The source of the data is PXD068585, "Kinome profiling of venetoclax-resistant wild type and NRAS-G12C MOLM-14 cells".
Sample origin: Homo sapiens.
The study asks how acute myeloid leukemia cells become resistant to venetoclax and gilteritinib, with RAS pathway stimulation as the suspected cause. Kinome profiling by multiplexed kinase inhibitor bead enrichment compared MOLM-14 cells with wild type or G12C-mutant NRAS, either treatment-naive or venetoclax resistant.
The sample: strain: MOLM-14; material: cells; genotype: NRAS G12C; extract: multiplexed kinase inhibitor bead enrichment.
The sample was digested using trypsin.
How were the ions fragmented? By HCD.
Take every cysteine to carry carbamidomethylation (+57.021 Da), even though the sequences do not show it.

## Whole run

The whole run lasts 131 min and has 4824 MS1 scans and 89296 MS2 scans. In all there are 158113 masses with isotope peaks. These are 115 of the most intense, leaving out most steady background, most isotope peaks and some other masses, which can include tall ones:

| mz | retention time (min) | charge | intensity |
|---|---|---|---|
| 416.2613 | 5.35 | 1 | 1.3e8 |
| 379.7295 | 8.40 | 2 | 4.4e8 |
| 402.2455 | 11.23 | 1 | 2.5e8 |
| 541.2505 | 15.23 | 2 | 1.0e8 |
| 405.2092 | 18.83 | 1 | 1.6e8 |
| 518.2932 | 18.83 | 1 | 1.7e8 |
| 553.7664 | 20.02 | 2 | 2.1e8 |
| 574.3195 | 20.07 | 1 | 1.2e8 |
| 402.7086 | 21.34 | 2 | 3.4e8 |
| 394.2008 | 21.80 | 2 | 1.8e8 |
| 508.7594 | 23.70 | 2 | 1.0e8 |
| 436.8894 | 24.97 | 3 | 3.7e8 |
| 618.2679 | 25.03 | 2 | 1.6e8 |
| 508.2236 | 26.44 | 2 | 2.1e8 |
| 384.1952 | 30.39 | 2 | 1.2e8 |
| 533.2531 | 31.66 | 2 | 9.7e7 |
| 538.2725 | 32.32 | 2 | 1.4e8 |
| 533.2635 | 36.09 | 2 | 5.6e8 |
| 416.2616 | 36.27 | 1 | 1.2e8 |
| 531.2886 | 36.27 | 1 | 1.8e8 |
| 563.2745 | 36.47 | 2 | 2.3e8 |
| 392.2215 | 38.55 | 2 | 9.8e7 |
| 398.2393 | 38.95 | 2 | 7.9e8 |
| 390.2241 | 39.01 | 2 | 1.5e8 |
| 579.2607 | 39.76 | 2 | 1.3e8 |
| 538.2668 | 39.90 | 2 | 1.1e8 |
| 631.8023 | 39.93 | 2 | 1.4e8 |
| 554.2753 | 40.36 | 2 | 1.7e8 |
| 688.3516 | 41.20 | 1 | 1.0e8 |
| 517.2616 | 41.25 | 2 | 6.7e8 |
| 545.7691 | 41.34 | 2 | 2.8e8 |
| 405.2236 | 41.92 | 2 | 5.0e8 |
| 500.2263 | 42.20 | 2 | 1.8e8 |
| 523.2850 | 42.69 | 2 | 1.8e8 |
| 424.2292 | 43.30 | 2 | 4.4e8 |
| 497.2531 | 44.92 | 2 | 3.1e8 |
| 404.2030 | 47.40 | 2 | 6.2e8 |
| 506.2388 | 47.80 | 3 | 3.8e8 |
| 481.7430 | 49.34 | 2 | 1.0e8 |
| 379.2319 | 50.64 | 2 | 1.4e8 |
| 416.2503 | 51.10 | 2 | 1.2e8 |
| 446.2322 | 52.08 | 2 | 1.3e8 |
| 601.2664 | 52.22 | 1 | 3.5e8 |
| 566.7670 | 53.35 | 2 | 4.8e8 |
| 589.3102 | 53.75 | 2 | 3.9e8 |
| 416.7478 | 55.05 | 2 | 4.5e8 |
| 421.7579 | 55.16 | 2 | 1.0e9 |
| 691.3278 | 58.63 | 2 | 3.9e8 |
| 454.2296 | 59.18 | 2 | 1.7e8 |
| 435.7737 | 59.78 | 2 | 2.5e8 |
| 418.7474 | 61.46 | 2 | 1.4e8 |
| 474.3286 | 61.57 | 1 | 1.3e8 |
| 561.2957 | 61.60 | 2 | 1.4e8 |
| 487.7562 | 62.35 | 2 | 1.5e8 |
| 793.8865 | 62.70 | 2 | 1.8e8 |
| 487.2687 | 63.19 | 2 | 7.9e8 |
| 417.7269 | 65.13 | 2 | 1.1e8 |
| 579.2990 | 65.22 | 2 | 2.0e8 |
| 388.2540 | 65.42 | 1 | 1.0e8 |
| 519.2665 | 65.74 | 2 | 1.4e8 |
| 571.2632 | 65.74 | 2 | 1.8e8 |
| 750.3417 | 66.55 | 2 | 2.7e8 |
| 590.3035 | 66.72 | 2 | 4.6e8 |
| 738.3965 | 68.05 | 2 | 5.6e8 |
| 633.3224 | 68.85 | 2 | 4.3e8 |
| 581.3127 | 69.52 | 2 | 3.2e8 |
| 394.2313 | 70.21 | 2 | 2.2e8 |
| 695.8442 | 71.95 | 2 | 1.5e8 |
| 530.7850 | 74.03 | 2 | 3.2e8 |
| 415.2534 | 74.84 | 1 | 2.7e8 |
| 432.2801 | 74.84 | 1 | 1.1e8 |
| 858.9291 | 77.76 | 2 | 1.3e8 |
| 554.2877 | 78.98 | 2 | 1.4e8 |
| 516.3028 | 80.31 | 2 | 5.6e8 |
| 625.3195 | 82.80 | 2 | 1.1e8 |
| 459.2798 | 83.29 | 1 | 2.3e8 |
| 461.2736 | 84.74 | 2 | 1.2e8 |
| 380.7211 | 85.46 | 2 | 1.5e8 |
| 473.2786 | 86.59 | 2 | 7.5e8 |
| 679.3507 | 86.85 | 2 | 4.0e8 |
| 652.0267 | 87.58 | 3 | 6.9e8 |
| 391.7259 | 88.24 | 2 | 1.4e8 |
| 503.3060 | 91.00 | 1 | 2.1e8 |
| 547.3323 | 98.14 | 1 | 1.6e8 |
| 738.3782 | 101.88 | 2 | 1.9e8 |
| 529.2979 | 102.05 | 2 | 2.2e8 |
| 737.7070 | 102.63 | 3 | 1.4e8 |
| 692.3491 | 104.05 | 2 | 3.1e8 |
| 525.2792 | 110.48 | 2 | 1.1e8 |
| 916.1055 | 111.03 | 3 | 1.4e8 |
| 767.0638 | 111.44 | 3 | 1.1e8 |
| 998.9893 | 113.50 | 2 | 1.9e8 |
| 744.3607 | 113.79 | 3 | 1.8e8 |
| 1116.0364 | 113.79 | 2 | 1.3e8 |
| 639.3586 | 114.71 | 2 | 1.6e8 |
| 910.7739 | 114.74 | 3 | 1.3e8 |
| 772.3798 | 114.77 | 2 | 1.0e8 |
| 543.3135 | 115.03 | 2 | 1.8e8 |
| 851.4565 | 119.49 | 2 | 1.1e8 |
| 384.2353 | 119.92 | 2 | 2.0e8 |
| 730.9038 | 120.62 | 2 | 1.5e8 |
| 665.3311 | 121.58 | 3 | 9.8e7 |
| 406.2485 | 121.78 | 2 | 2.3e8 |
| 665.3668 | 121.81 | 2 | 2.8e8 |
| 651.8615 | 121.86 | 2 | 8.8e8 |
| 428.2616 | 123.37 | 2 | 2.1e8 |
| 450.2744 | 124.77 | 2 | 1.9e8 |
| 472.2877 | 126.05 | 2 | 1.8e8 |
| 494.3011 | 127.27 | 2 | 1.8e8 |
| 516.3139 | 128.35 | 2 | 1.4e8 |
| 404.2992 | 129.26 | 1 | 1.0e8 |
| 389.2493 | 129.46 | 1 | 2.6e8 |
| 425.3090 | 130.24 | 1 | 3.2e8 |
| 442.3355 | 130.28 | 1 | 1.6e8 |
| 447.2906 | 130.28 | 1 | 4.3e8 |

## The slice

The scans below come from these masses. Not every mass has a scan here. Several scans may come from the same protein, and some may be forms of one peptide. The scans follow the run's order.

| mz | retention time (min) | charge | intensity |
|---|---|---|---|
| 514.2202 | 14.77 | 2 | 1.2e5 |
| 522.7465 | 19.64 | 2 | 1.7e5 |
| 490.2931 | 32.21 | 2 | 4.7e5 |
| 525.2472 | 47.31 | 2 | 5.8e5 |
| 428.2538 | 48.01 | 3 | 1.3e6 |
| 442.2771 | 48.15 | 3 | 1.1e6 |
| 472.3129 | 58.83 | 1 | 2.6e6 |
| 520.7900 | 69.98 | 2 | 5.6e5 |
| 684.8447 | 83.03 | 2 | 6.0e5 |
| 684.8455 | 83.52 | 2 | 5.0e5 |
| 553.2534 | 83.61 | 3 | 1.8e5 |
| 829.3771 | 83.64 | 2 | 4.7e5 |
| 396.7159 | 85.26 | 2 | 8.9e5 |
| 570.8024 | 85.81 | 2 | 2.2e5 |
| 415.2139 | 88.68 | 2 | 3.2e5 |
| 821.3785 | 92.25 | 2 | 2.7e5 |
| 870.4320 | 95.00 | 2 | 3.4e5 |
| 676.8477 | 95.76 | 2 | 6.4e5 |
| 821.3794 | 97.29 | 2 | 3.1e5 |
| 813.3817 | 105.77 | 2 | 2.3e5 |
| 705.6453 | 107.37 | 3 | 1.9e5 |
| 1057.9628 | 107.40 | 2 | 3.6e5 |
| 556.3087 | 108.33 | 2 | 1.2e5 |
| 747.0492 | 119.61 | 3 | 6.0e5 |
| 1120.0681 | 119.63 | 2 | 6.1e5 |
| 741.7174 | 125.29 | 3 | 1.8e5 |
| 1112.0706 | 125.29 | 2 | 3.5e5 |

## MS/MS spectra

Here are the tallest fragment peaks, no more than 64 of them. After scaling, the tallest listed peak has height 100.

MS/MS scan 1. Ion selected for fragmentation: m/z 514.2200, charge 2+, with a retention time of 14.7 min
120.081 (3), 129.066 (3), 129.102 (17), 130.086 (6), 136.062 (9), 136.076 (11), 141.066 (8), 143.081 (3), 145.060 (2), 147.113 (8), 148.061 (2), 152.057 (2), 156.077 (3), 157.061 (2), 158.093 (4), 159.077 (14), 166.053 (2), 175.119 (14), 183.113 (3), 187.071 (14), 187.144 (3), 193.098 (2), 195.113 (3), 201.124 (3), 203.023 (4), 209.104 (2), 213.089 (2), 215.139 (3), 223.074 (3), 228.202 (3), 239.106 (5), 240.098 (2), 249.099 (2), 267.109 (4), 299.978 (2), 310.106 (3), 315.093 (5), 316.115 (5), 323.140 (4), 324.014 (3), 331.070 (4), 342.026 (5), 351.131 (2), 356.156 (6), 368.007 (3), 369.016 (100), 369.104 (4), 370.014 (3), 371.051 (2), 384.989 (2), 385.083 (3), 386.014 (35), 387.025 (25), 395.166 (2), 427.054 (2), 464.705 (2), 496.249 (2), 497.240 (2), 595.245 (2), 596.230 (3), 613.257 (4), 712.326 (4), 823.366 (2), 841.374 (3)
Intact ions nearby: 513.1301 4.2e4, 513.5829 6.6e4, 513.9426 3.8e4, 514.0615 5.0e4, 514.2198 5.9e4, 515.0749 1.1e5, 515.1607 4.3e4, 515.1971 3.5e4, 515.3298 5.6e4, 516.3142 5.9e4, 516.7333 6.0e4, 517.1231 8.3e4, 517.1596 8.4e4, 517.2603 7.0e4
Proposed peptide: GEEVQEHAE - high, 90%
Protein: Cilia- and flagella-associated protein 410 (CFAP410, O43822)
Peak labels: y1 at 148.06, a2 at 159.08, b2 at 187.07, b3 at 316.12, y3 at 356.16, y5-H2O at 595.25, y5-NH3 at 596.23, y5 at 613.26, y6 at 712.33, y7 at 841.37

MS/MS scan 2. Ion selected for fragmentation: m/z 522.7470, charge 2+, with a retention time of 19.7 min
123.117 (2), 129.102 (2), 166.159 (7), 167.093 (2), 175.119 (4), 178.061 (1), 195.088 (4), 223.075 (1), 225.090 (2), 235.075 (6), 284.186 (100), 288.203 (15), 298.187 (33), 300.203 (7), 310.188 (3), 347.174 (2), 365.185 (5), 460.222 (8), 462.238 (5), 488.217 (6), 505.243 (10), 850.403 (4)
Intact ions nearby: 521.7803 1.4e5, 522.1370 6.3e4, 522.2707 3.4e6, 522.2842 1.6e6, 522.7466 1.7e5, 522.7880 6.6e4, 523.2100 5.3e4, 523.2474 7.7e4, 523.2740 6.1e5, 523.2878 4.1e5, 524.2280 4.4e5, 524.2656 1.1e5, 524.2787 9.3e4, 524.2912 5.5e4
Proposed peptide: GHPEFSTNR - very low, 35%; else another sequence or form - moderate, 65%
Protein: Ubiquitin carboxyl-terminal hydrolase 5 (USP5, P45974), if the peptide is right
Peak labels: a2 at 167.09, y1 at 175.12, b2 at 195.09, y4-NH3 at 460.22, y7 at 850.40

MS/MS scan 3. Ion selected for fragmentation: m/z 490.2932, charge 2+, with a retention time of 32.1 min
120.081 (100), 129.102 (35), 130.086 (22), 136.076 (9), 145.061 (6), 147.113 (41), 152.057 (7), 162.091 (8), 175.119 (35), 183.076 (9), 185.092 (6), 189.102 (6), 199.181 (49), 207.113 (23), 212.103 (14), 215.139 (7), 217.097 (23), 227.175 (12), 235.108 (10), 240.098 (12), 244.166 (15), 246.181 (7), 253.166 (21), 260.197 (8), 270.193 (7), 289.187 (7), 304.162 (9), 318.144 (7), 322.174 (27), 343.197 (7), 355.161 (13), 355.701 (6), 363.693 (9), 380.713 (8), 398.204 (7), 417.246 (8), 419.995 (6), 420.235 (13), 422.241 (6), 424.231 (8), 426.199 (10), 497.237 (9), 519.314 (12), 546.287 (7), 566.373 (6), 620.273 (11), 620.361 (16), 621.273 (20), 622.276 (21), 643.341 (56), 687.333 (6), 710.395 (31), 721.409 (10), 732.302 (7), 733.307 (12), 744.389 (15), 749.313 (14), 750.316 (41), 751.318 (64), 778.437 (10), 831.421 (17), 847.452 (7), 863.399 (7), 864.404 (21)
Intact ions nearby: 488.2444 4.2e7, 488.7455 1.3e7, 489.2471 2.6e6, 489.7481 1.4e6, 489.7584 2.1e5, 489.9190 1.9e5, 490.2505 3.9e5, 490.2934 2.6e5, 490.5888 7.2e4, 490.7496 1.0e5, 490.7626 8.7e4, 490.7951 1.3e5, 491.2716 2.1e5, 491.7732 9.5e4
Proposed peptide: LRPNIPNR - high, 85%; else another sequence or form - very low, 15%
Protein: TGF-beta receptor type-1 (TGFBR1, P36897)
Peak labels: y1 at 175.12, b2-NH3 at 253.17, b2 at 270.19, y6^2 at 355.70, y6 at 710.40

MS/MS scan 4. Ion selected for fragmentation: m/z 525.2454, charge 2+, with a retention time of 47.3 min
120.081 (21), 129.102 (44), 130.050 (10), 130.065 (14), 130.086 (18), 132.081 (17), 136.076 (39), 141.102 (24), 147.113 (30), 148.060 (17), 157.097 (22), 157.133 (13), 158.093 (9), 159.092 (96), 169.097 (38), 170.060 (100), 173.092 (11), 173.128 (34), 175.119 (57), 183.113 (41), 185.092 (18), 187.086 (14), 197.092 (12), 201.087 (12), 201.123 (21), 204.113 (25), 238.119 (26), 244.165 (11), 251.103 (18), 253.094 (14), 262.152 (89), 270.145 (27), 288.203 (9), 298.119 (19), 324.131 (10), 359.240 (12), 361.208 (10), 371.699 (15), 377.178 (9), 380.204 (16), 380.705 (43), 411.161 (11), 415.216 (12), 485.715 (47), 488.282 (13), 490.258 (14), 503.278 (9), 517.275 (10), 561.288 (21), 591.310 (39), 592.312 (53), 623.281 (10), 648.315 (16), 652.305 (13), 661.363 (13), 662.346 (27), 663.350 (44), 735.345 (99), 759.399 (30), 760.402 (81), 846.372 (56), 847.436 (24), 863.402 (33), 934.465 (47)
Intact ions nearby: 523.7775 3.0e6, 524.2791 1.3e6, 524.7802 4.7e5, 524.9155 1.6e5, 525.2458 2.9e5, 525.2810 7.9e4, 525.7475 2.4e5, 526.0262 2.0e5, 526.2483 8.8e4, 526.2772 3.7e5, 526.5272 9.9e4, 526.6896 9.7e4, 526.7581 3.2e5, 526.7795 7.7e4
Proposed peptide: WQSCEALR - very high, 99%
Protein: TGF-beta receptor type-1 (TGFBR1, P36897) (or a close relative)
Peak labels: y1-NH3 at 158.09, W immonium at 159.09, y1 at 175.12, y2 at 288.20, b2-NH3 at 298.12, y3 at 359.24, y4 at 488.28, y5 at 648.32, y6 at 735.35, y7-NH3 at 846.37, y7 at 863.40

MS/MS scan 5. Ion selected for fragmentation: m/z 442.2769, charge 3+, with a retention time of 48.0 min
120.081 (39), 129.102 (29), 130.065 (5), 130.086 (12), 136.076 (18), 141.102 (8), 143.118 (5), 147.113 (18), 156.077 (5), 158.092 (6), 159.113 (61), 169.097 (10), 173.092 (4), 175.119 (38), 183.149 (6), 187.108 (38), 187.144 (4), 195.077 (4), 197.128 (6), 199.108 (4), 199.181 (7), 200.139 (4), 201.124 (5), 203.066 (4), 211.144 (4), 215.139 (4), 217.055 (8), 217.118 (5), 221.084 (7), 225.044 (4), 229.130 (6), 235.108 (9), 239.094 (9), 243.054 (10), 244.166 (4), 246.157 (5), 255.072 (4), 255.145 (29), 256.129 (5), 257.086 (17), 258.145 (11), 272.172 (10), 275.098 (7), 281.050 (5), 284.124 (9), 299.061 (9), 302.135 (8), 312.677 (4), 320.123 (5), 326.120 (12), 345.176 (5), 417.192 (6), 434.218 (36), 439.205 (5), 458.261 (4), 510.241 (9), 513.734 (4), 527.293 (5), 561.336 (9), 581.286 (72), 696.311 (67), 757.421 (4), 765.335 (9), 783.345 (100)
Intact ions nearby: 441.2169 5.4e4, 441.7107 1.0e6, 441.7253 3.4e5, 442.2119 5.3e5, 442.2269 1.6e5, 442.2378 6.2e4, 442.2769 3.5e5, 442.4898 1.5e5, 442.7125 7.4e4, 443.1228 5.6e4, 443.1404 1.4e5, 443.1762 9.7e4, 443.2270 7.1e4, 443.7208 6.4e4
Proposed peptide: SVASLLGPLRRR - very low, 35%; else another sequence or form - moderate, 65%
Protein: Isoform 2 of Phosphoinositide-3-kinase-interacting protein 1 (PIK3IP1, Q96FE7-2), if the peptide is right
Peak labels: y1-NH3 at 158.09, a2 at 159.11, b2-H2O at 169.10, y1 at 175.12, b2 at 187.11, y3^2 at 244.17, b3 at 258.15, b4 at 345.18, b5 at 458.26
Looks chimeric with: VSDFGMAR (2+), giving y2 at 246.16, b3 at 302.14, y4 at 434.22, y5 at 581.29, y6 at 696.31, y7 at 783.35

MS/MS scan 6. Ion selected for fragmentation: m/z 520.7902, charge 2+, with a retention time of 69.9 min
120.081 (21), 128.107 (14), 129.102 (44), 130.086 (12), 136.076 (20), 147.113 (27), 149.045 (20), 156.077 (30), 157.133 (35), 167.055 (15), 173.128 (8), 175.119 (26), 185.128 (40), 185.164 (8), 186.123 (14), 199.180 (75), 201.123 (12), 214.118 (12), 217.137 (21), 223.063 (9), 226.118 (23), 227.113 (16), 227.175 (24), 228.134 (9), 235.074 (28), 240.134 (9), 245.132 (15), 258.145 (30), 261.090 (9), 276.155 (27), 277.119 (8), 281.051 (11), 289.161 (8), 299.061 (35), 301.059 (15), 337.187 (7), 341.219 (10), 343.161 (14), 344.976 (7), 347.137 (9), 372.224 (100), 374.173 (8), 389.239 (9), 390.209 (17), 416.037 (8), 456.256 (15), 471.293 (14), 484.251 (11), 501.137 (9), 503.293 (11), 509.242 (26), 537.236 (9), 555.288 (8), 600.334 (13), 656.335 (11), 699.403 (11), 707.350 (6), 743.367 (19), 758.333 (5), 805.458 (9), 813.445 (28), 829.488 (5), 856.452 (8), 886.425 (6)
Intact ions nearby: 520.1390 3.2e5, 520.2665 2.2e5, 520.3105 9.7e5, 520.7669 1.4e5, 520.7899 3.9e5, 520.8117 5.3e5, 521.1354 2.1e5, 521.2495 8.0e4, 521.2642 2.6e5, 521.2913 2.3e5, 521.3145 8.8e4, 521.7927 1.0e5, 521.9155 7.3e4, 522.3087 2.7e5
Proposed peptide: LALSTASGLAH - very high, 99%
Protein: TGF-beta receptor type-1 (TGFBR1, P36897)
Peak labels: y1 at 156.08, a2 at 157.13, b2 at 185.13, y2 at 227.11, y5 at 484.25, y6 at 555.29, y7 at 656.34, y8 at 743.37, y9 at 856.45

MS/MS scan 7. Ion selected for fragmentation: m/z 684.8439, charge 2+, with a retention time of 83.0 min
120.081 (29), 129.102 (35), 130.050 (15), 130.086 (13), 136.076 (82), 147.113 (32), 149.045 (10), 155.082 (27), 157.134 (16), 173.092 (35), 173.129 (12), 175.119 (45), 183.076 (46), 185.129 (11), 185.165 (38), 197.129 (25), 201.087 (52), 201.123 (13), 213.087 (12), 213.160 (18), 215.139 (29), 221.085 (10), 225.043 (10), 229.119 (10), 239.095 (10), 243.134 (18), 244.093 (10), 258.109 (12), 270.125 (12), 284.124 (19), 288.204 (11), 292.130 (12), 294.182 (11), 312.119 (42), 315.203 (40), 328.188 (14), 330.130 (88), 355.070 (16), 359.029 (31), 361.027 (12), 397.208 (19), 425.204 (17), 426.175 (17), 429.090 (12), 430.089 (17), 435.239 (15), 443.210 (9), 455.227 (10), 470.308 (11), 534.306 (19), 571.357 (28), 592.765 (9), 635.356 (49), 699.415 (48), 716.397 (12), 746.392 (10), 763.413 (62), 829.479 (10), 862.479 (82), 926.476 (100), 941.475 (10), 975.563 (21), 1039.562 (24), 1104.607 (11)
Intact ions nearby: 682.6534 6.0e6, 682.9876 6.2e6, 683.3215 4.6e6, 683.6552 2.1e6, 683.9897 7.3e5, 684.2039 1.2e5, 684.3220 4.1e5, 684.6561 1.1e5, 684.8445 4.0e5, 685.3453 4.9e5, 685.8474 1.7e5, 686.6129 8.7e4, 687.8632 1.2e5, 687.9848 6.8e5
Proposed peptide: EAEIYQTVM[Oxidation]LR - very high, 99%
Protein: TGF-beta receptor type-1 (TGFBR1, P36897) (or a close relative)
Peak labels: Y immonium at 136.08, a2 at 173.09, internal TV-CO at 173.13, y1 at 175.12, b2-H2O at 183.08, b2 at 201.09, internal TV at 201.12, internal EI-CO at 215.14, internal EI at 243.13, y2 at 288.20, internal YQ at 292.13, b3-H2O at 312.12, b3 at 330.13, b4-H2O at 425.20, y3 at 435.24, b4 at 443.21, y7-NH3^2 at 455.23, y4-CH4SO at 470.31, y4 at 534.31, y5-CH4SO at 571.36, y5 at 635.36, y6-CH4SO at 699.42, y6-NH3 at 746.39, y6 at 763.41, y7-CH4SO at 862.48, y7 at 926.48, y8-CH4SO at 975.56, y8 at 1039.56, y9-CH4SO at 1104.61

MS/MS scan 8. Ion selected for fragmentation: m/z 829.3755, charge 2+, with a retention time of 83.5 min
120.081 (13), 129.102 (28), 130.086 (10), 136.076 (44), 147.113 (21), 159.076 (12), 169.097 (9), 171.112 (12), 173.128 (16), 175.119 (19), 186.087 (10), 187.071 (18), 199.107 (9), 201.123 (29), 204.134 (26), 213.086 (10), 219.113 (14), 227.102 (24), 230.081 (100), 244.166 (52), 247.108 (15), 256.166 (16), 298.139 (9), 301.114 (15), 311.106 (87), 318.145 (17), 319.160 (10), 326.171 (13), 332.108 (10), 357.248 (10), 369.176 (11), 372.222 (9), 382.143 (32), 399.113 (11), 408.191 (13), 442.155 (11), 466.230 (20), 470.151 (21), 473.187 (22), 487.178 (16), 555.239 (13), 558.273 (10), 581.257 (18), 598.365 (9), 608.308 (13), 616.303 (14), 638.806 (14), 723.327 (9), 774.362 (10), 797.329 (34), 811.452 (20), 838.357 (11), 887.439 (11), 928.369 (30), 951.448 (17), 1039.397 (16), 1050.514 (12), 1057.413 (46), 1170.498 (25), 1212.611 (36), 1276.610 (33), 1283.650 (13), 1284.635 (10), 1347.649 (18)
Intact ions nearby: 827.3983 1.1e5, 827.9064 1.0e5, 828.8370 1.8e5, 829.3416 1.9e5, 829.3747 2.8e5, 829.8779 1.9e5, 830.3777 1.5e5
Proposed peptide: YM[Oxidation]APEVLDDSINM[Oxidation]K - very high, 99%
Protein: TGF-beta receptor type-1 (TGFBR1, P36897)
Peak labels: y1-H2O at 129.10, y1-NH3 at 130.09, Y immonium at 136.08, y1 at 147.11, b2-CH4SO at 247.11, internal APE at 298.14, b2 at 311.11, b3-CH4SO at 318.15, internal PEV at 326.17, b3 at 382.14, y3 at 408.19, y5 at 608.31, y11^2 at 638.81, y7-CH4SO at 774.36, y7 at 838.36, y8 at 951.45, y9 at 1050.51, y11-CH4SO at 1212.61, y11 at 1276.61, y12-CH4SO at 1283.65, y12 at 1347.65
Looks chimeric with: GEDNAIEMSEDFDGK (2+), giving b2 at 187.07, y2 at 204.13, y3 at 319.16, y4 at 466.23, b5 at 487.18, y5 at 581.26, y7 at 797.33, y8 at 928.37, y9 at 1057.41, y10 at 1170.50

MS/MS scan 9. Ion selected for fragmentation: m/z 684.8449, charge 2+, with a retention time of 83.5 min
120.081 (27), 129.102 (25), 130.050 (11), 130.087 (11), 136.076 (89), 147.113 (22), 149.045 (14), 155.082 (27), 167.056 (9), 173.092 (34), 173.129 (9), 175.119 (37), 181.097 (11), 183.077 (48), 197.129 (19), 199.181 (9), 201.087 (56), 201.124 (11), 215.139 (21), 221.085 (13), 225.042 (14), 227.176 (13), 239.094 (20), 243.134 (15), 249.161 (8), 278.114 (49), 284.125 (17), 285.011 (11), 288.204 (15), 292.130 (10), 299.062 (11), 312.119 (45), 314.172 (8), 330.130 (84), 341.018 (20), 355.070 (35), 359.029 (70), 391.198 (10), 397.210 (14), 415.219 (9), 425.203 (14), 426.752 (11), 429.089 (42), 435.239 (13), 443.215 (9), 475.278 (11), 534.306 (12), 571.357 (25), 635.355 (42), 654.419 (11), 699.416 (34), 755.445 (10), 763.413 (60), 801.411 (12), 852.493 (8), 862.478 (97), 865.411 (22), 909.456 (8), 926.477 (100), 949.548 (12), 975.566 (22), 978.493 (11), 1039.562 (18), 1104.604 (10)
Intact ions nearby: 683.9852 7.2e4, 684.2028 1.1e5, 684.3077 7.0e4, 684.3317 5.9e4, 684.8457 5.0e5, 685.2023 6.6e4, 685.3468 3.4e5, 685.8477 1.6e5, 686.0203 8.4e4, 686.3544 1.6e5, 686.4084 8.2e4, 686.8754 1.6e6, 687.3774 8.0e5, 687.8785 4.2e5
Same precursor as scan 7. Shared peaks include that scan's y1, y2, y3, y4, y5, y6, y7 and y8.
Proposed peptide: EAEIYQTVM[Oxidation]LR - very high, 99%
Protein: TGF-beta receptor type-1 (TGFBR1, P36897) (or a close relative)
Peak labels: Y immonium at 136.08, a2 at 173.09, internal TV-CO at 173.13, y1 at 175.12, b2-H2O at 183.08, b2 at 201.09, internal TV at 201.12, internal EI-CO at 215.14, internal EI at 243.13, y2 at 288.20, internal YQ at 292.13, b3-H2O at 312.12, internal AEI at 314.17, b3 at 330.13, a4 at 415.22, b4-H2O at 425.20, y3 at 435.24, b4 at 443.22, y4 at 534.31, y5-CH4SO at 571.36, y5 at 635.36, y6-CH4SO at 699.42, y6 at 763.41, y7-CH4SO at 862.48, y7-NH3 at 909.46, y7 at 926.48, y8-CH4SO at 975.57, y8 at 1039.56, y9-CH4SO at 1104.60

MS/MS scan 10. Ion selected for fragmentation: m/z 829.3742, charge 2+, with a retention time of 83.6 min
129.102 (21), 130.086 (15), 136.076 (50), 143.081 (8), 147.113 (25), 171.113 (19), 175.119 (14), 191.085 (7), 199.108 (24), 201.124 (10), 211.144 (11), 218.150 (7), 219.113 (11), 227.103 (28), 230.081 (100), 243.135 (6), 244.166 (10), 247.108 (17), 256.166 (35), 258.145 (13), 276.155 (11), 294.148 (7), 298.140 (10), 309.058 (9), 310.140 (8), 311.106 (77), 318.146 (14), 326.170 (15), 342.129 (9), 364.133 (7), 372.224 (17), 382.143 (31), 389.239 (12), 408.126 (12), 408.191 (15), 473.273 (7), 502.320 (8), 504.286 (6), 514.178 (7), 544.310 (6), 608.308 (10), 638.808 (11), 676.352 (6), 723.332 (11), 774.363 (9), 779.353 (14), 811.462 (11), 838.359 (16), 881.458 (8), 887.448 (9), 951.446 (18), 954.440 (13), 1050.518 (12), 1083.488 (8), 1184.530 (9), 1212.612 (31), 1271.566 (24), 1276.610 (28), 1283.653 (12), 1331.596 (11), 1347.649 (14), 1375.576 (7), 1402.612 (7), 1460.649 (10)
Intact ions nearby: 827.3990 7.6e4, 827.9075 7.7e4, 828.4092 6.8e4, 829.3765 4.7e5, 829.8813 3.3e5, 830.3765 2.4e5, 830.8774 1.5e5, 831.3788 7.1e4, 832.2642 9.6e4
The same precursor as scan 8 and at about the same time. Shared peaks include scan 8's y3, y5, y7, y8, y9, y11, y11^2 and y12.
Proposed peptide: YM[Oxidation]APEVLDDSINM[Oxidation]K - very high, 99%
Protein: TGF-beta receptor type-1 (TGFBR1, P36897)
Peak labels: y1-H2O at 129.10, y1-NH3 at 130.09, Y immonium at 136.08, y1 at 147.11, b2-CH4SO at 247.11, y2 at 294.15, internal APE at 298.14, b2 at 311.11, b3-CH4SO at 318.15, internal PEV at 326.17, b3-H2O at 364.13, b3 at 382.14, y3 at 408.19, y5-CH4SO at 544.31, y5 at 608.31, y11^2 at 638.81, y6 at 723.33, y7-CH4SO at 774.36, y7 at 838.36, y8-CH4SO at 887.45, y8 at 951.45, y9 at 1050.52, y11-CH4SO at 1212.61, y11 at 1276.61, y12-CH4SO at 1283.65, y12 at 1347.65

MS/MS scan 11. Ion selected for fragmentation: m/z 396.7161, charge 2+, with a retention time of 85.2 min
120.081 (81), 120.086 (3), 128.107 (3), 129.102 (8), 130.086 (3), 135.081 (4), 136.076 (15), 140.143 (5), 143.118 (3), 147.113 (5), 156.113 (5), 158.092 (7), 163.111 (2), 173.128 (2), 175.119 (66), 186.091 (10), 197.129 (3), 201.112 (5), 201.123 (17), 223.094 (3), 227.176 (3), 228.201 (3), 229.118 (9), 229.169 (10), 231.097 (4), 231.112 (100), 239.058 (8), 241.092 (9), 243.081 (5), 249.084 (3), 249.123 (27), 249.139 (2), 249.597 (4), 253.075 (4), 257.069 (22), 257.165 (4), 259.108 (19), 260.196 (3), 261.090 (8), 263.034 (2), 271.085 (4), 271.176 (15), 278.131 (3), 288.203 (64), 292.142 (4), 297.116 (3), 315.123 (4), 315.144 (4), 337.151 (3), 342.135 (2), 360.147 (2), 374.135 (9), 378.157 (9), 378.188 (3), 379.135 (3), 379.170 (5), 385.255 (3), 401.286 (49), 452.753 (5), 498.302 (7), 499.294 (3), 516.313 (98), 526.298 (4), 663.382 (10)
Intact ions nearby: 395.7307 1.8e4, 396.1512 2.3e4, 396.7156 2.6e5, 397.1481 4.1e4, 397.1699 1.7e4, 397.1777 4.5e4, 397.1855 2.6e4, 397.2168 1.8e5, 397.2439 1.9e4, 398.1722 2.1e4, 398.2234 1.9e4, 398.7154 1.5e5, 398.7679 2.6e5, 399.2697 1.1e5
Proposed peptide: not identified

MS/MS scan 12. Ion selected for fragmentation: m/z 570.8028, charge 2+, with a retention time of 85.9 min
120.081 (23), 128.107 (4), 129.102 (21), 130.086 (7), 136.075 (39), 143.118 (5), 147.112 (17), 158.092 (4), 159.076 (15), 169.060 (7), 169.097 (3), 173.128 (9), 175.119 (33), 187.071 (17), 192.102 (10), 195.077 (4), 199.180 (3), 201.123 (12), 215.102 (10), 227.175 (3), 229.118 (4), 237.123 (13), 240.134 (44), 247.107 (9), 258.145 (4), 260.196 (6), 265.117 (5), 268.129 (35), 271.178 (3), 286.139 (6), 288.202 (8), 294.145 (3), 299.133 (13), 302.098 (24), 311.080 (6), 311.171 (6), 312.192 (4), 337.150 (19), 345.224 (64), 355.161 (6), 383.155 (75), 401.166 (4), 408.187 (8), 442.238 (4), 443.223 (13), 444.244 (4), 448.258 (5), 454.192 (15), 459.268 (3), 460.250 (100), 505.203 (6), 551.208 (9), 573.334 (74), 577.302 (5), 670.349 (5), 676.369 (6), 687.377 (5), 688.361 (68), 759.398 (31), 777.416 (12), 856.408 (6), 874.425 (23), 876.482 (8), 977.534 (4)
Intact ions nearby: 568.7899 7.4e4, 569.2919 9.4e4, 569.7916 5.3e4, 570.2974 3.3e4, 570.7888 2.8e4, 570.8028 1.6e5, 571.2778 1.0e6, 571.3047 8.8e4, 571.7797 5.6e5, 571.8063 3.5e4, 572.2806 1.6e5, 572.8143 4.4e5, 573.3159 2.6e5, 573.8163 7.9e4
Proposed peptide: YTVTVEGMIK - very high, 99%
Protein: TGF-beta receptor type-1 (TGFBR1, P36897)
Peak labels: y1-H2O at 129.10, y1-NH3 at 130.09, Y immonium at 136.08, y1 at 147.11, a2 at 237.12, b2-H2O at 247.11, y2 at 260.20, b2 at 265.12, y4 at 448.26, y5 at 577.30, y6 at 676.37, y7-H2O at 759.40, y7 at 777.42, y8 at 876.48, y9 at 977.53

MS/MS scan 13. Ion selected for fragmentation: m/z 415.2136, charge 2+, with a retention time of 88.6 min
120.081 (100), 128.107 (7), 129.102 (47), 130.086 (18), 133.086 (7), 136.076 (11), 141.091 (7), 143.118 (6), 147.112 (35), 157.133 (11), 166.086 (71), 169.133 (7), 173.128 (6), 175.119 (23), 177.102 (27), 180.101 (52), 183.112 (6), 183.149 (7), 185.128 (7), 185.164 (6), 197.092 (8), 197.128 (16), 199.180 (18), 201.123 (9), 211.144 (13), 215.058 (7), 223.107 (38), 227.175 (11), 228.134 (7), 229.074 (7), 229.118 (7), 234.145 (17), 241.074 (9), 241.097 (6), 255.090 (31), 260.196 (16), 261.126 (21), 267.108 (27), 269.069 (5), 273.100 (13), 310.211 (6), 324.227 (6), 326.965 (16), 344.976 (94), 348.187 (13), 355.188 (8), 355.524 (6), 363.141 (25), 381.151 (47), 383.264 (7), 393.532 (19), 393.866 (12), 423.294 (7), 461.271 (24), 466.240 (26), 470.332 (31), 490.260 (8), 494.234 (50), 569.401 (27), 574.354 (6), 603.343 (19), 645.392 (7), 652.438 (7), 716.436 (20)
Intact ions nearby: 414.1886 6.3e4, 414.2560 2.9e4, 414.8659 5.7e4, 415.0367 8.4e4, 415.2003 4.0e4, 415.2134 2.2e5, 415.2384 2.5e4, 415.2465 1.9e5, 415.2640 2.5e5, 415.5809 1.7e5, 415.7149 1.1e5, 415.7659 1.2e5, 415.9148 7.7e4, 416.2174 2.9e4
Proposed peptide: HENILGF - high, 95%
Protein: TGF-beta receptor type-1 (TGFBR1, P36897) (or a close relative)
Peak labels: F immonium at 120.08, y1 at 166.09, y2 at 223.11, b2 at 267.11, b3-H2O at 363.14, b3 at 381.15, a4 at 466.24, b4 at 494.23

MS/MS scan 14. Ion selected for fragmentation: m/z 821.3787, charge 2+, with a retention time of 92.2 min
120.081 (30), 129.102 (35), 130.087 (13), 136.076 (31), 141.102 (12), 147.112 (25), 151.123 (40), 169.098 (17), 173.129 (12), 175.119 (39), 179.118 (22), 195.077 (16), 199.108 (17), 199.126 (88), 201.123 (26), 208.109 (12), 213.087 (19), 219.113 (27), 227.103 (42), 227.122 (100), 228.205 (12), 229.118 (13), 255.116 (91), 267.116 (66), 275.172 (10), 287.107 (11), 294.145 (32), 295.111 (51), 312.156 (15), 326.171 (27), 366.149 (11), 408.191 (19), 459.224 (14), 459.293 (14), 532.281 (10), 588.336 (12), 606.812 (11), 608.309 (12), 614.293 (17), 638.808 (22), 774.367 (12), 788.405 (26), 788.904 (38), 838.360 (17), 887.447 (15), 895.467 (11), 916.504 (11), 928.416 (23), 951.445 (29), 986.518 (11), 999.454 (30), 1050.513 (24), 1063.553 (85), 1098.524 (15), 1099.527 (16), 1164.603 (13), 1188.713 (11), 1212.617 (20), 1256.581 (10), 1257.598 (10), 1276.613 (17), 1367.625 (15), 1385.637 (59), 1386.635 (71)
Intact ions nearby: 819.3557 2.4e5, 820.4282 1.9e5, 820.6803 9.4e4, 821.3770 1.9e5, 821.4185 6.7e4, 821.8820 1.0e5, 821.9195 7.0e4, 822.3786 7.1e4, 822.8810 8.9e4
Relative to scan 10, the neutral mass is about 15.99 Da lighter. Shared peaks include that scan's y2, y3, y5, y7, y8, y9, y11 and y11^2. Shifted by that mass: that scan's b2 to 295.11, b3 to 366.15.
Proposed peptide: YMAPEVLDDSINM[Oxidation]K - very high, 99%
Protein: TGF-beta receptor type-1 (TGFBR1, P36897)
Peak labels: y1-H2O at 129.10, y1-NH3 at 130.09, Y immonium at 136.08, y1 at 147.11, a2 at 267.12, y2 at 294.15, b2 at 295.11, internal PEV at 326.17, b3 at 366.15, y3 at 408.19, y11-CH4SO^2 at 606.81, y5 at 608.31, y11^2 at 638.81, y7-CH4SO at 774.37, y7 at 838.36, y8-CH4SO at 887.45, y8 at 951.45, y9-CH4SO at 986.52, y9 at 1050.51, y11-CH4SO at 1212.62, y11 at 1276.61

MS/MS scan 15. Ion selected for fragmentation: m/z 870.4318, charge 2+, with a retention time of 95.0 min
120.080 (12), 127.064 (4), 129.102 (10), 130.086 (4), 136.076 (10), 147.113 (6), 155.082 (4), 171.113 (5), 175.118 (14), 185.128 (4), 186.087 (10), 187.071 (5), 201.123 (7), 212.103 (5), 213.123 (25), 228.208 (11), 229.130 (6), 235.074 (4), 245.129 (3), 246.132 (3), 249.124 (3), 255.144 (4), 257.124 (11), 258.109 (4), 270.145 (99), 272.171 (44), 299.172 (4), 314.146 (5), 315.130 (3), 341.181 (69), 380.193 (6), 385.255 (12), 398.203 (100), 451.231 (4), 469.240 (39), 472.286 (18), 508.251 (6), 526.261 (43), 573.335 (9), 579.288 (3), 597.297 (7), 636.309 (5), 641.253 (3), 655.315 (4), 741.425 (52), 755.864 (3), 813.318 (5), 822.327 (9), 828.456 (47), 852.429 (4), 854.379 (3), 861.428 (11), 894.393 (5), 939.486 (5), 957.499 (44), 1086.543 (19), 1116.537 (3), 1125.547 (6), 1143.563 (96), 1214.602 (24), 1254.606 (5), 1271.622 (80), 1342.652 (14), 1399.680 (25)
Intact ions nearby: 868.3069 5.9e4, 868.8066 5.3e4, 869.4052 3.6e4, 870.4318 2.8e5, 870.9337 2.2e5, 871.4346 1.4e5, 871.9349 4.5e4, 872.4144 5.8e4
Proposed peptide: [Acetyl]-GLGAGAGAGEESPATSLPR - high, 90%
Protein: Membrane-associated progesterone receptor component 2 (PGRMC2, O15173)
Peak labels: internal LG at 171.11, y1 at 175.12, a2 at 185.13, internal GAG at 186.09, internal GE at 187.07, internal SL at 201.12, b2 at 213.12, y2-NH3 at 255.14, internal GAGA at 257.12, internal AGE at 258.11, b3 at 270.15, y2 at 272.17, internal LGAG at 299.17, internal GAGE at 315.13, b4 at 341.18, b5-H2O at 380.19, y3 at 385.26, b5 at 398.20, b6-H2O at 451.23, b6 at 469.24, y4 at 472.29, b7-H2O at 508.25, b7 at 526.26, y5 at 573.34, b8-H2O at 579.29, b8 at 597.30, y13^2 at 636.31, y7 at 741.43, y17-NH3^2 at 755.86, y8 at 828.46, precursor-H2O^2 at 861.43, b11-H2O at 894.39, y9-H2O at 939.49, y9 at 957.50, y10 at 1086.54, y11-H2O at 1125.55, y11 at 1143.56, y12 at 1214.60, y13-NH3 at 1254.61, y13 at 1271.62, y14 at 1342.65, y15 at 1399.68

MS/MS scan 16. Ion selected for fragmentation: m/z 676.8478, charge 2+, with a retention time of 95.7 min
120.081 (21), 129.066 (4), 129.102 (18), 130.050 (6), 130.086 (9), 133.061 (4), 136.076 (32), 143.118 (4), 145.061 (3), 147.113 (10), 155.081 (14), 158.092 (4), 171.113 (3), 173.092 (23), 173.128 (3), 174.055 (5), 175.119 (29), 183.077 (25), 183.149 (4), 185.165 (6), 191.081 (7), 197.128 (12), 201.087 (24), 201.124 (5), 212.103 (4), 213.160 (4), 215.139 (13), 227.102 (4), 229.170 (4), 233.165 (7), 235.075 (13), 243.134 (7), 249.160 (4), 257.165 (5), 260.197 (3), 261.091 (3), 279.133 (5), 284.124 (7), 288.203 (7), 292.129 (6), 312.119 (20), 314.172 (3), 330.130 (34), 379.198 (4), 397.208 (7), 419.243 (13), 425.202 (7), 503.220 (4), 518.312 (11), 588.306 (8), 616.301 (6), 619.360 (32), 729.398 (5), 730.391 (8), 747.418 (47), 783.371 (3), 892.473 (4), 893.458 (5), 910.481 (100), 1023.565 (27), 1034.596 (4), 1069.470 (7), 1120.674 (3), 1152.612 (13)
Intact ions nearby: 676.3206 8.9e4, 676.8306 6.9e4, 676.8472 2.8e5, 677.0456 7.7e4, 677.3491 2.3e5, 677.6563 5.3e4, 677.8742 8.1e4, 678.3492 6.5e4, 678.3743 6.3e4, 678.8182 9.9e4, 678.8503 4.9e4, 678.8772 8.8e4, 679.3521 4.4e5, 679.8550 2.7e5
Relative to scan 7, this peptide measures about 15.99 Da lighter. The peaks in common include scan 7's b2, b3, y1 and y2. Moved by the same mass: that scan's y3 to 419.24, y4 to 518.31, y5 to 619.36, y6 to 747.42, y7 to 910.48.
Proposed peptide: EAEIYQTVMLR - very high, 99%
Protein: TGF-beta receptor type-1 (TGFBR1, P36897) (or a close relative)
Peak labels: Y immonium at 136.08, y1-NH3 at 158.09, a2 at 173.09, internal TV-CO at 173.13, y1 at 175.12, b2-H2O at 183.08, b2 at 201.09, internal TV at 201.12, internal EI-CO at 215.14, internal EI at 243.13, y2 at 288.20, internal YQ at 292.13, b3-H2O at 312.12, internal AEI at 314.17, b3 at 330.13, y3 at 419.24, b4-H2O at 425.20, y4 at 518.31, y5 at 619.36, y6-NH3 at 730.39, y6 at 747.42, y7-H2O at 892.47, y7-NH3 at 893.46, y7 at 910.48, y8 at 1023.57, y9 at 1152.61

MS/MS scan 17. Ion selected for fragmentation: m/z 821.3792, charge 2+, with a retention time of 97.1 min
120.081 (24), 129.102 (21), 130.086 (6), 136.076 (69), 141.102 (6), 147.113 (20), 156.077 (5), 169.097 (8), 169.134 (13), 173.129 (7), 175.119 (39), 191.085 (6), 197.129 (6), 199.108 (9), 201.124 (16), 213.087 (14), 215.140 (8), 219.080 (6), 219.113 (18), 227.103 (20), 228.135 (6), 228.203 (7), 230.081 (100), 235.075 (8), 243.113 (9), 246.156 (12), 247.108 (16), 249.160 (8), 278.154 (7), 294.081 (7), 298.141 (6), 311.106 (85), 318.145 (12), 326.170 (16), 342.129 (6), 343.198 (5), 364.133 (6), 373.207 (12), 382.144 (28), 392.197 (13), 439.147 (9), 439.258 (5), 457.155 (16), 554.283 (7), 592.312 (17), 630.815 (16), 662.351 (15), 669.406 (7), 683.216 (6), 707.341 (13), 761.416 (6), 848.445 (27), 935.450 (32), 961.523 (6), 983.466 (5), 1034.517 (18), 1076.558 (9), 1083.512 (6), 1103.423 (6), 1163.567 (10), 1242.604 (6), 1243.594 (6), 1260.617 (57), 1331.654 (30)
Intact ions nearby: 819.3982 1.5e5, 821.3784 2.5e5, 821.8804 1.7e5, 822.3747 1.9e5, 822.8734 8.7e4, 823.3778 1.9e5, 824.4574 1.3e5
Relative to scan 10, the neutral mass is about 15.99 Da lighter. Recurring here: scan 10's b2, b3 and y1. Moved by the same mass: that scan's y2 to 278.15, y3 to 392.20, y5 to 592.31, y6 to 707.34, y8 to 935.45.
Proposed peptide: YM[Oxidation]APEVLDDSINMK - very high, 99%
Protein: TGF-beta receptor type-1 (TGFBR1, P36897)
Peak labels: y1-H2O at 129.10, y1-NH3 at 130.09, Y immonium at 136.08, internal AP-CO at 141.10, y1 at 147.11, internal AP at 169.10, internal SI-CO at 173.13, internal M[Oxidation]A-CO at 191.09, internal PE-CO at 199.11, internal SI at 201.12, internal M[Oxidation]A at 219.08, internal PE at 227.10, internal IN at 228.14, b2-CH4SO at 247.11, y2 at 278.15, internal APE at 298.14, b2 at 311.11, b3-CH4SO at 318.15, internal PEV at 326.17, b3-H2O at 364.13, b3 at 382.14, y3 at 392.20, internal PEVL at 439.26, internal PEVLD at 554.28, y5 at 592.31, y11^2 at 630.82, y6 at 707.34, y8 at 935.45, y9 at 1034.52, y10 at 1163.57, y11-H2O at 1242.60, y11-NH3 at 1243.59, y11 at 1260.62, y12 at 1331.65

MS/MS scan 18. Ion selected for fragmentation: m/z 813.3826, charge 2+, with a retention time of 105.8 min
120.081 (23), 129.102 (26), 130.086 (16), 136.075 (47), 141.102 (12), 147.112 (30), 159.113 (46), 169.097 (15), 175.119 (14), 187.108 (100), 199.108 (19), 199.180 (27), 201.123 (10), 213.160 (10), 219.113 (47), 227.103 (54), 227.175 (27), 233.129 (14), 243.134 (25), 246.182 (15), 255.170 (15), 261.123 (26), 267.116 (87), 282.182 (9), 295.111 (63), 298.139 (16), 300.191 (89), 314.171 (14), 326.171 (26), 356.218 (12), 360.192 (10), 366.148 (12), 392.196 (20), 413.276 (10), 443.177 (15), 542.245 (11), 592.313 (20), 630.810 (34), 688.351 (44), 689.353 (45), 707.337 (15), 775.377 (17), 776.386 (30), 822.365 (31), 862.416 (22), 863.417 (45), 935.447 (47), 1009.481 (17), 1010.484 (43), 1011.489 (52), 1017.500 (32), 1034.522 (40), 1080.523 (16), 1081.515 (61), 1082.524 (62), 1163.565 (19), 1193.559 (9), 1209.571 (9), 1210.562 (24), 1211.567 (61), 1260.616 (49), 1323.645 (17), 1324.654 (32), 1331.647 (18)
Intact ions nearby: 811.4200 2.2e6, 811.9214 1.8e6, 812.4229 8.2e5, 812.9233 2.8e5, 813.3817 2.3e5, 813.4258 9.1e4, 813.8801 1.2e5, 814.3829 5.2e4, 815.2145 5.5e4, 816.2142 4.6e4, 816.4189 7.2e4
Compared with scan 14, this peptide measures about 15.99 Da lighter. Shared peaks include scan 14's b2, b3 and y1. Moved by the same mass: scan 14's y3 to 392.20, y5 to 592.31, y7 to 822.37, y8 to 935.45, y9 to 1034.52.
Proposed peptide: YMAPEVLDDSINMK - very high, 99%
Protein: TGF-beta receptor type-1 (TGFBR1, P36897)
Peak labels: y1-H2O at 129.10, y1-NH3 at 130.09, Y immonium at 136.08, y1 at 147.11, y2-NH3 at 261.12, a2 at 267.12, b2 at 295.11, internal APE at 298.14, internal PEV at 326.17, b3 at 366.15, y3 at 392.20, y5 at 592.31, y11^2 at 630.81, y6 at 707.34, y7 at 822.37, y8 at 935.45, y9-NH3 at 1017.50, y9 at 1034.52, y10 at 1163.57, y11 at 1260.62, y12 at 1331.65

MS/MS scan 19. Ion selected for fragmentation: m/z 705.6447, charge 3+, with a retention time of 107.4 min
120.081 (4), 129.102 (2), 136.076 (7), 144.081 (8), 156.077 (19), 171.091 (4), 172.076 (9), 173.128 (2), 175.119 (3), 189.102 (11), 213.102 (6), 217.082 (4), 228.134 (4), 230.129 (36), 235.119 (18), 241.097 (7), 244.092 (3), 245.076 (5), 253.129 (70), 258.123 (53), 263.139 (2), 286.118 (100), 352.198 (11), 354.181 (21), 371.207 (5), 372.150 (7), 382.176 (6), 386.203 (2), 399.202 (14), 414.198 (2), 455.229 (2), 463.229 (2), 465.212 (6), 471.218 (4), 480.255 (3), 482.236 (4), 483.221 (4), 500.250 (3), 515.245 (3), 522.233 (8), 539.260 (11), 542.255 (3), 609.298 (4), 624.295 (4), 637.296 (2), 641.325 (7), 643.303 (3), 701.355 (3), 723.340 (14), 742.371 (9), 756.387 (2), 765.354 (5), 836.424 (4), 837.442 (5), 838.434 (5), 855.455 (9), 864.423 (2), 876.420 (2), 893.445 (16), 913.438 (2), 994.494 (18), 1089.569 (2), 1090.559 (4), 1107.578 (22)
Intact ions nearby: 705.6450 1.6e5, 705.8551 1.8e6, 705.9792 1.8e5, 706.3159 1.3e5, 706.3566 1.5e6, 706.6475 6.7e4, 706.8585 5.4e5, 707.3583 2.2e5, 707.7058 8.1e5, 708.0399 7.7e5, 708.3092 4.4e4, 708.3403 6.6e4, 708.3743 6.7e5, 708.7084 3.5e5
Proposed peptide: DEYDDLSDLNAVQM[Oxidation]ESVR - high, 90%
Protein: Membrane-associated progesterone receptor component 2 (PGRMC2, O15173)
Peak labels: Y immonium at 136.08, y1 at 175.12, a2 at 217.08, b2 at 245.08, y5 at 637.30, y6-CH4SO at 701.36, y6 at 765.35, y7 at 864.42

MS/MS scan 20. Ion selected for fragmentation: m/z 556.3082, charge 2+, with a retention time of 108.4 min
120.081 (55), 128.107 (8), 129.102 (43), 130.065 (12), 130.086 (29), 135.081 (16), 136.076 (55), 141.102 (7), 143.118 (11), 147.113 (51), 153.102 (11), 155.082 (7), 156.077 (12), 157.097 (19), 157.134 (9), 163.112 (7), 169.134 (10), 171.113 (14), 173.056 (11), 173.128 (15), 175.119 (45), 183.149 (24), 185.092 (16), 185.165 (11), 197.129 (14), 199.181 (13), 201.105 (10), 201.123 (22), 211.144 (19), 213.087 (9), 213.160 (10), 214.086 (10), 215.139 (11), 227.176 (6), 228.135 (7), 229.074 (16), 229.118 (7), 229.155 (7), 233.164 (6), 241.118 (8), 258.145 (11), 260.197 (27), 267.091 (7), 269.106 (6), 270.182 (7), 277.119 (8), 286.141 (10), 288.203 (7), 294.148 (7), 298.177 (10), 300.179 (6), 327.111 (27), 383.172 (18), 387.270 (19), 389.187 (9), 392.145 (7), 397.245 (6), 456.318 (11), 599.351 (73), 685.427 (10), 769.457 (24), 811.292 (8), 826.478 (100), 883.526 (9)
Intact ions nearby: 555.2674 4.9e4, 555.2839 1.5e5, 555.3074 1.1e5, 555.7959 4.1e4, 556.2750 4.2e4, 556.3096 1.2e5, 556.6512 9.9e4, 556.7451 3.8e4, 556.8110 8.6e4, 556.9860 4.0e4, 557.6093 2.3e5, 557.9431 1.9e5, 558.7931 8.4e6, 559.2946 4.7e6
Proposed peptide: DGLGGLPDIVR - very high, 99%
Protein: Ubiquitin carboxyl-terminal hydrolase 5 (USP5, P45974)
Peak labels: b2 at 173.06, y1 at 175.12, internal GLG at 228.14, a3 at 258.15, b3 at 286.14, y5^2 at 300.18, y3 at 387.27, y5 at 599.35, y7 at 769.46, y8 at 826.48

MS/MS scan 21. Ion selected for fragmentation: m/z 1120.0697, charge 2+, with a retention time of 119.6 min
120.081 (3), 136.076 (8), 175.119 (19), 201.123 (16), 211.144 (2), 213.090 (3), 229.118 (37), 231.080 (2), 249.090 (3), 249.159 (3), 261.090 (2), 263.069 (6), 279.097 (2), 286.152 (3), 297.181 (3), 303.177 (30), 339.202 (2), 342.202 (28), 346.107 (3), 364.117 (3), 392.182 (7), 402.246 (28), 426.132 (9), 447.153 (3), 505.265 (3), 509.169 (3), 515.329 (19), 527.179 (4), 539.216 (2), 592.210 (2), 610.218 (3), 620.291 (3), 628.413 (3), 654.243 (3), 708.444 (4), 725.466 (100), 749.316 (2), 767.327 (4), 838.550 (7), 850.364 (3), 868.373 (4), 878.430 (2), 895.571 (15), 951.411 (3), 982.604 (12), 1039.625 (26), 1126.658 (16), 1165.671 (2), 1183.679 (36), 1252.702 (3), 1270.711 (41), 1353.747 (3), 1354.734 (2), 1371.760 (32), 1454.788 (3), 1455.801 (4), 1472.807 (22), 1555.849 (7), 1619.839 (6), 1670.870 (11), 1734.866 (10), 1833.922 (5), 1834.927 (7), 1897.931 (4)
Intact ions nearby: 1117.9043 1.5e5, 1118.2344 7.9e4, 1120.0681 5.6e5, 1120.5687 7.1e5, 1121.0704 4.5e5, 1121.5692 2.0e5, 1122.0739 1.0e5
Proposed peptide: DLIYDM[Oxidation]TTSGSGSGLPLLVQR - very high, 99%
Protein: TGF-beta receptor type-1 (TGFBR1, P36897)
Peak labels: Y immonium at 136.08, y1 at 175.12, a2 at 201.12, internal LP at 211.14, b2 at 229.12, internal M[Oxidation]T-H2O at 231.08, internal M[Oxidation]T at 249.09, internal DM[Oxidation] at 263.07, internal YD at 279.10, y2-NH3 at 286.15, y2 at 303.18, b3 at 342.20, internal DM[Oxidation]T-H2O at 346.11, internal DM[Oxidation]T at 364.12, internal IYD at 392.18, y3 at 402.25, internal YDM[Oxidation] at 426.13, b4 at 505.27, y4 at 515.33, internal YDM[Oxidation]T at 527.18, internal IYDM[Oxidation] at 539.22, b5 at 620.29, y5 at 628.41, y6-NH3 at 708.44, y6 at 725.47, b6-H2O at 749.32, b6 at 767.33, y7 at 838.55, b7-H2O at 850.36, b7 at 868.37, y8 at 895.57, b8-H2O at 951.41, y9 at 982.60, y10 at 1039.63, y11 at 1126.66, y12-H2O at 1165.67, y12 at 1183.68, y13-H2O at 1252.70, y13 at 1270.71, y14-H2O at 1353.75, y14-NH3 at 1354.73, y14 at 1371.76, y15-H2O at 1454.79, y15-H2O M+1 at 1455.80, y15 at 1472.81, y16-CH4SO at 1555.85, y16 at 1619.84, y17-CH4SO at 1670.87, y17 at 1734.87, y18-CH4SO at 1833.92, y18-CH4SO M+1 at 1834.93, y18 at 1897.93

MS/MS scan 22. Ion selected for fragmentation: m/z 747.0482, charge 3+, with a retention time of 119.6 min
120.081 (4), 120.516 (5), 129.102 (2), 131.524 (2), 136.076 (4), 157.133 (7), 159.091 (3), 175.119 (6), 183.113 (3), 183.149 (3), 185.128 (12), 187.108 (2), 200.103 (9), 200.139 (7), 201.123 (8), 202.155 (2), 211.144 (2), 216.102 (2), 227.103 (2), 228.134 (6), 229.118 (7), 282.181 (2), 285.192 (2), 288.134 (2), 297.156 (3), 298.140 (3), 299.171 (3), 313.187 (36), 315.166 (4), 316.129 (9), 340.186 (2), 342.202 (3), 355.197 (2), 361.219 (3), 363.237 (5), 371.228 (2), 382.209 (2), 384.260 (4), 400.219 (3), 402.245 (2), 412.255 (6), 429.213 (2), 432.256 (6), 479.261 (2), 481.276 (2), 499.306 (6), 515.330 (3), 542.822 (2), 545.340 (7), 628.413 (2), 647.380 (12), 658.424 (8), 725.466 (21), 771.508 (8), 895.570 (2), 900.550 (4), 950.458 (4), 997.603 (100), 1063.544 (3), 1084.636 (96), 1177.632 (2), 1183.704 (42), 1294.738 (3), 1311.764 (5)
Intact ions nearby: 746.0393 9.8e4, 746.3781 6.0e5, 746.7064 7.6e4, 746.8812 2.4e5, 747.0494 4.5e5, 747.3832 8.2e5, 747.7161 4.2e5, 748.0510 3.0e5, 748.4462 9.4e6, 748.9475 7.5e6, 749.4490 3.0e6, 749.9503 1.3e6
The same neutral mass as scan 21, in a different charge state and at about the same time. Recurring here: scan 21's b2, b3, y1, y3, y4, y5, y6 and y8.
Proposed peptide: DLIYDM[Oxidation]TTSGSGSGLPLLVQR - high, 90%
Protein: TGF-beta receptor type-1 (TGFBR1, P36897)
Peak labels: Y immonium at 136.08, y1 at 175.12, a2 at 201.12, b2 at 229.12, b3 at 342.20, y6^2 at 363.24, y3 at 402.25, y4 at 515.33, y5 at 628.41, y6 at 725.47, y8 at 895.57

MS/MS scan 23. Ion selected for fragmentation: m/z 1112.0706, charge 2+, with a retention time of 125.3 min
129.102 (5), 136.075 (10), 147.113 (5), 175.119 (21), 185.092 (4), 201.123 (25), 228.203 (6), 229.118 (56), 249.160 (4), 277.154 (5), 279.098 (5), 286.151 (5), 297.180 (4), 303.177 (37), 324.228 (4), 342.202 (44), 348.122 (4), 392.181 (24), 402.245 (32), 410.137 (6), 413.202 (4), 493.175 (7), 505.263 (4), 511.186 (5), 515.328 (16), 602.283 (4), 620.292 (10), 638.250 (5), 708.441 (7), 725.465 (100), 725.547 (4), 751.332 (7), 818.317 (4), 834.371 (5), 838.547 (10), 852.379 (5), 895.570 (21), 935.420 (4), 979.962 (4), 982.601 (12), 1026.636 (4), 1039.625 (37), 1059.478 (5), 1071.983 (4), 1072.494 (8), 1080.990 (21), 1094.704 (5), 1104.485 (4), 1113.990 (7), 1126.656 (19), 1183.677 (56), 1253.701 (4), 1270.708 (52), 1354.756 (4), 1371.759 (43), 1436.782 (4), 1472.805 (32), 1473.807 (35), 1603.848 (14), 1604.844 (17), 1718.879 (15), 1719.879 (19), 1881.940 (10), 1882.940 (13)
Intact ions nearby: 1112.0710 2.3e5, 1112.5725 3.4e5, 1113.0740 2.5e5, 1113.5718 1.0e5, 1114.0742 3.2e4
Against scan 22, this peptide measures about 16.00 Da lighter. Recurring here: that scan's b2, b3, y1, y3, y4, y6 and y8.
Proposed peptide: DLIYDMTTSGSGSGLPLLVQR - very high, 99%
Protein: TGF-beta receptor type-1 (TGFBR1, P36897)
Peak labels: Y immonium at 136.08, y1 at 175.12, a2 at 201.12, b2 at 229.12, internal IY-CO at 249.16, internal IY at 277.15, internal YD at 279.10, y2-NH3 at 286.15, y2 at 303.18, internal LPL at 324.23, b3 at 342.20, internal DMT at 348.12, internal IYD at 392.18, y3 at 402.25, internal YDM at 410.14, b4 at 505.26, internal YDMT at 511.19, y4 at 515.33, b5-H2O at 602.28, b5 at 620.29, y6-NH3 at 708.44, y6 at 725.47, b6 at 751.33, b7-H2O at 834.37, y7 at 838.55, b7 at 852.38, y8 at 895.57, b8-H2O at 935.42, y9 at 982.60, y10 at 1039.63, y11 at 1126.66, y12 at 1183.68, y13 at 1270.71, y14 at 1371.76, y15 at 1472.81, y15 M+1 at 1473.81, y16 at 1603.85, y16 M+1 at 1604.84, y17 at 1718.88, y17 M+1 at 1719.88, y18 at 1881.94, y18 M+1 at 1882.94

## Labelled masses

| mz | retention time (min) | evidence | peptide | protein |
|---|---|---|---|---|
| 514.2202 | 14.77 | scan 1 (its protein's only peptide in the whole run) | GEEVQEHAE | CFAP410 (rests on one peptide) |
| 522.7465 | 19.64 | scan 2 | GHPEFSTNR (only a guess) | USP5, if the peptide is right |
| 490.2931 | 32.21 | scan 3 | LRPNIPNR | TGFBR1 |
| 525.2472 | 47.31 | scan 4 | WQSCEALR | TGFBR1 (or a close relative) |
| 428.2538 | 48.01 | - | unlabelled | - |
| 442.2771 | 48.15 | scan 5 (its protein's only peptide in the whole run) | SVASLLGPLRRR (only a guess) | PIK3IP1, if the peptide is right (rests on one peptide) |
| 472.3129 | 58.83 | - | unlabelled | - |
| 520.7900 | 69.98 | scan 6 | LALSTASGLAH | TGFBR1 |
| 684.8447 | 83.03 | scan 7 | EAEIYQTVM[Oxidation]LR | TGFBR1 (or a close relative) |
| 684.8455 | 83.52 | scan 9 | EAEIYQTVM[Oxidation]LR | TGFBR1 (or a close relative) |
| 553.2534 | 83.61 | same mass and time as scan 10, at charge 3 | YM[Oxidation]APEVLDDSINM[Oxidation]K | TGFBR1 |
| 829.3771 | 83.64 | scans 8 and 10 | YM[Oxidation]APEVLDDSINM[Oxidation]K | TGFBR1 |
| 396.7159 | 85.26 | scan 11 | unlabelled | - |
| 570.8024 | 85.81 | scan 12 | YTVTVEGMIK | TGFBR1 |
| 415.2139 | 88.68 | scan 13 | HENILGF | TGFBR1 (or a close relative) |
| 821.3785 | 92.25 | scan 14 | YMAPEVLDDSINM[Oxidation]K | TGFBR1 |
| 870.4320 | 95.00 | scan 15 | [Acetyl]-GLGAGAGAGEESPATSLPR | PGRMC2 |
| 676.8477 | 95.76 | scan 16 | EAEIYQTVMLR | TGFBR1 (or a close relative) |
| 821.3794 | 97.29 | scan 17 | YM[Oxidation]APEVLDDSINMK | TGFBR1 |
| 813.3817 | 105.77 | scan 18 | YMAPEVLDDSINMK | TGFBR1 |
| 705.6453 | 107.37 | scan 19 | DEYDDLSDLNAVQM[Oxidation]ESVR | PGRMC2 |
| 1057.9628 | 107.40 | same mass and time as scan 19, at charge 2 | DEYDDLSDLNAVQM[Oxidation]ESVR | PGRMC2 |
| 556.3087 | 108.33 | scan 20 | DGLGGLPDIVR | USP5 |
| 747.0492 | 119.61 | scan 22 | DLIYDM[Oxidation]TTSGSGSGLPLLVQR | TGFBR1 |
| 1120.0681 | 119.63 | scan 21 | DLIYDM[Oxidation]TTSGSGSGLPLLVQR | TGFBR1 |
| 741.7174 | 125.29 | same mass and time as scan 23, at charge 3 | DLIYDMTTSGSGSGLPLLVQR | TGFBR1 |
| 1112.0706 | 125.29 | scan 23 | DLIYDMTTSGSGSGLPLLVQR | TGFBR1 |

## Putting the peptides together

- Scans 3, 4, 6, 7, 8, 9, 10, 12, 13, 14, 16, 17, 18, 21, 22 and 23: 8 peptides of TGF-beta receptor type-1 (TGFBR1, P36897). These scans cover residues 179-199, 245-262, 295-315, 378-391 and 450-465 of its 503 residues. 3 of the peptides could also come from a close relative.
- Scans 15 and 19: 2 peptides of Membrane-associated progesterone receptor component 2 (PGRMC2, O15173). These scans cover residues 79-97 and 167-184 of its 223 residues.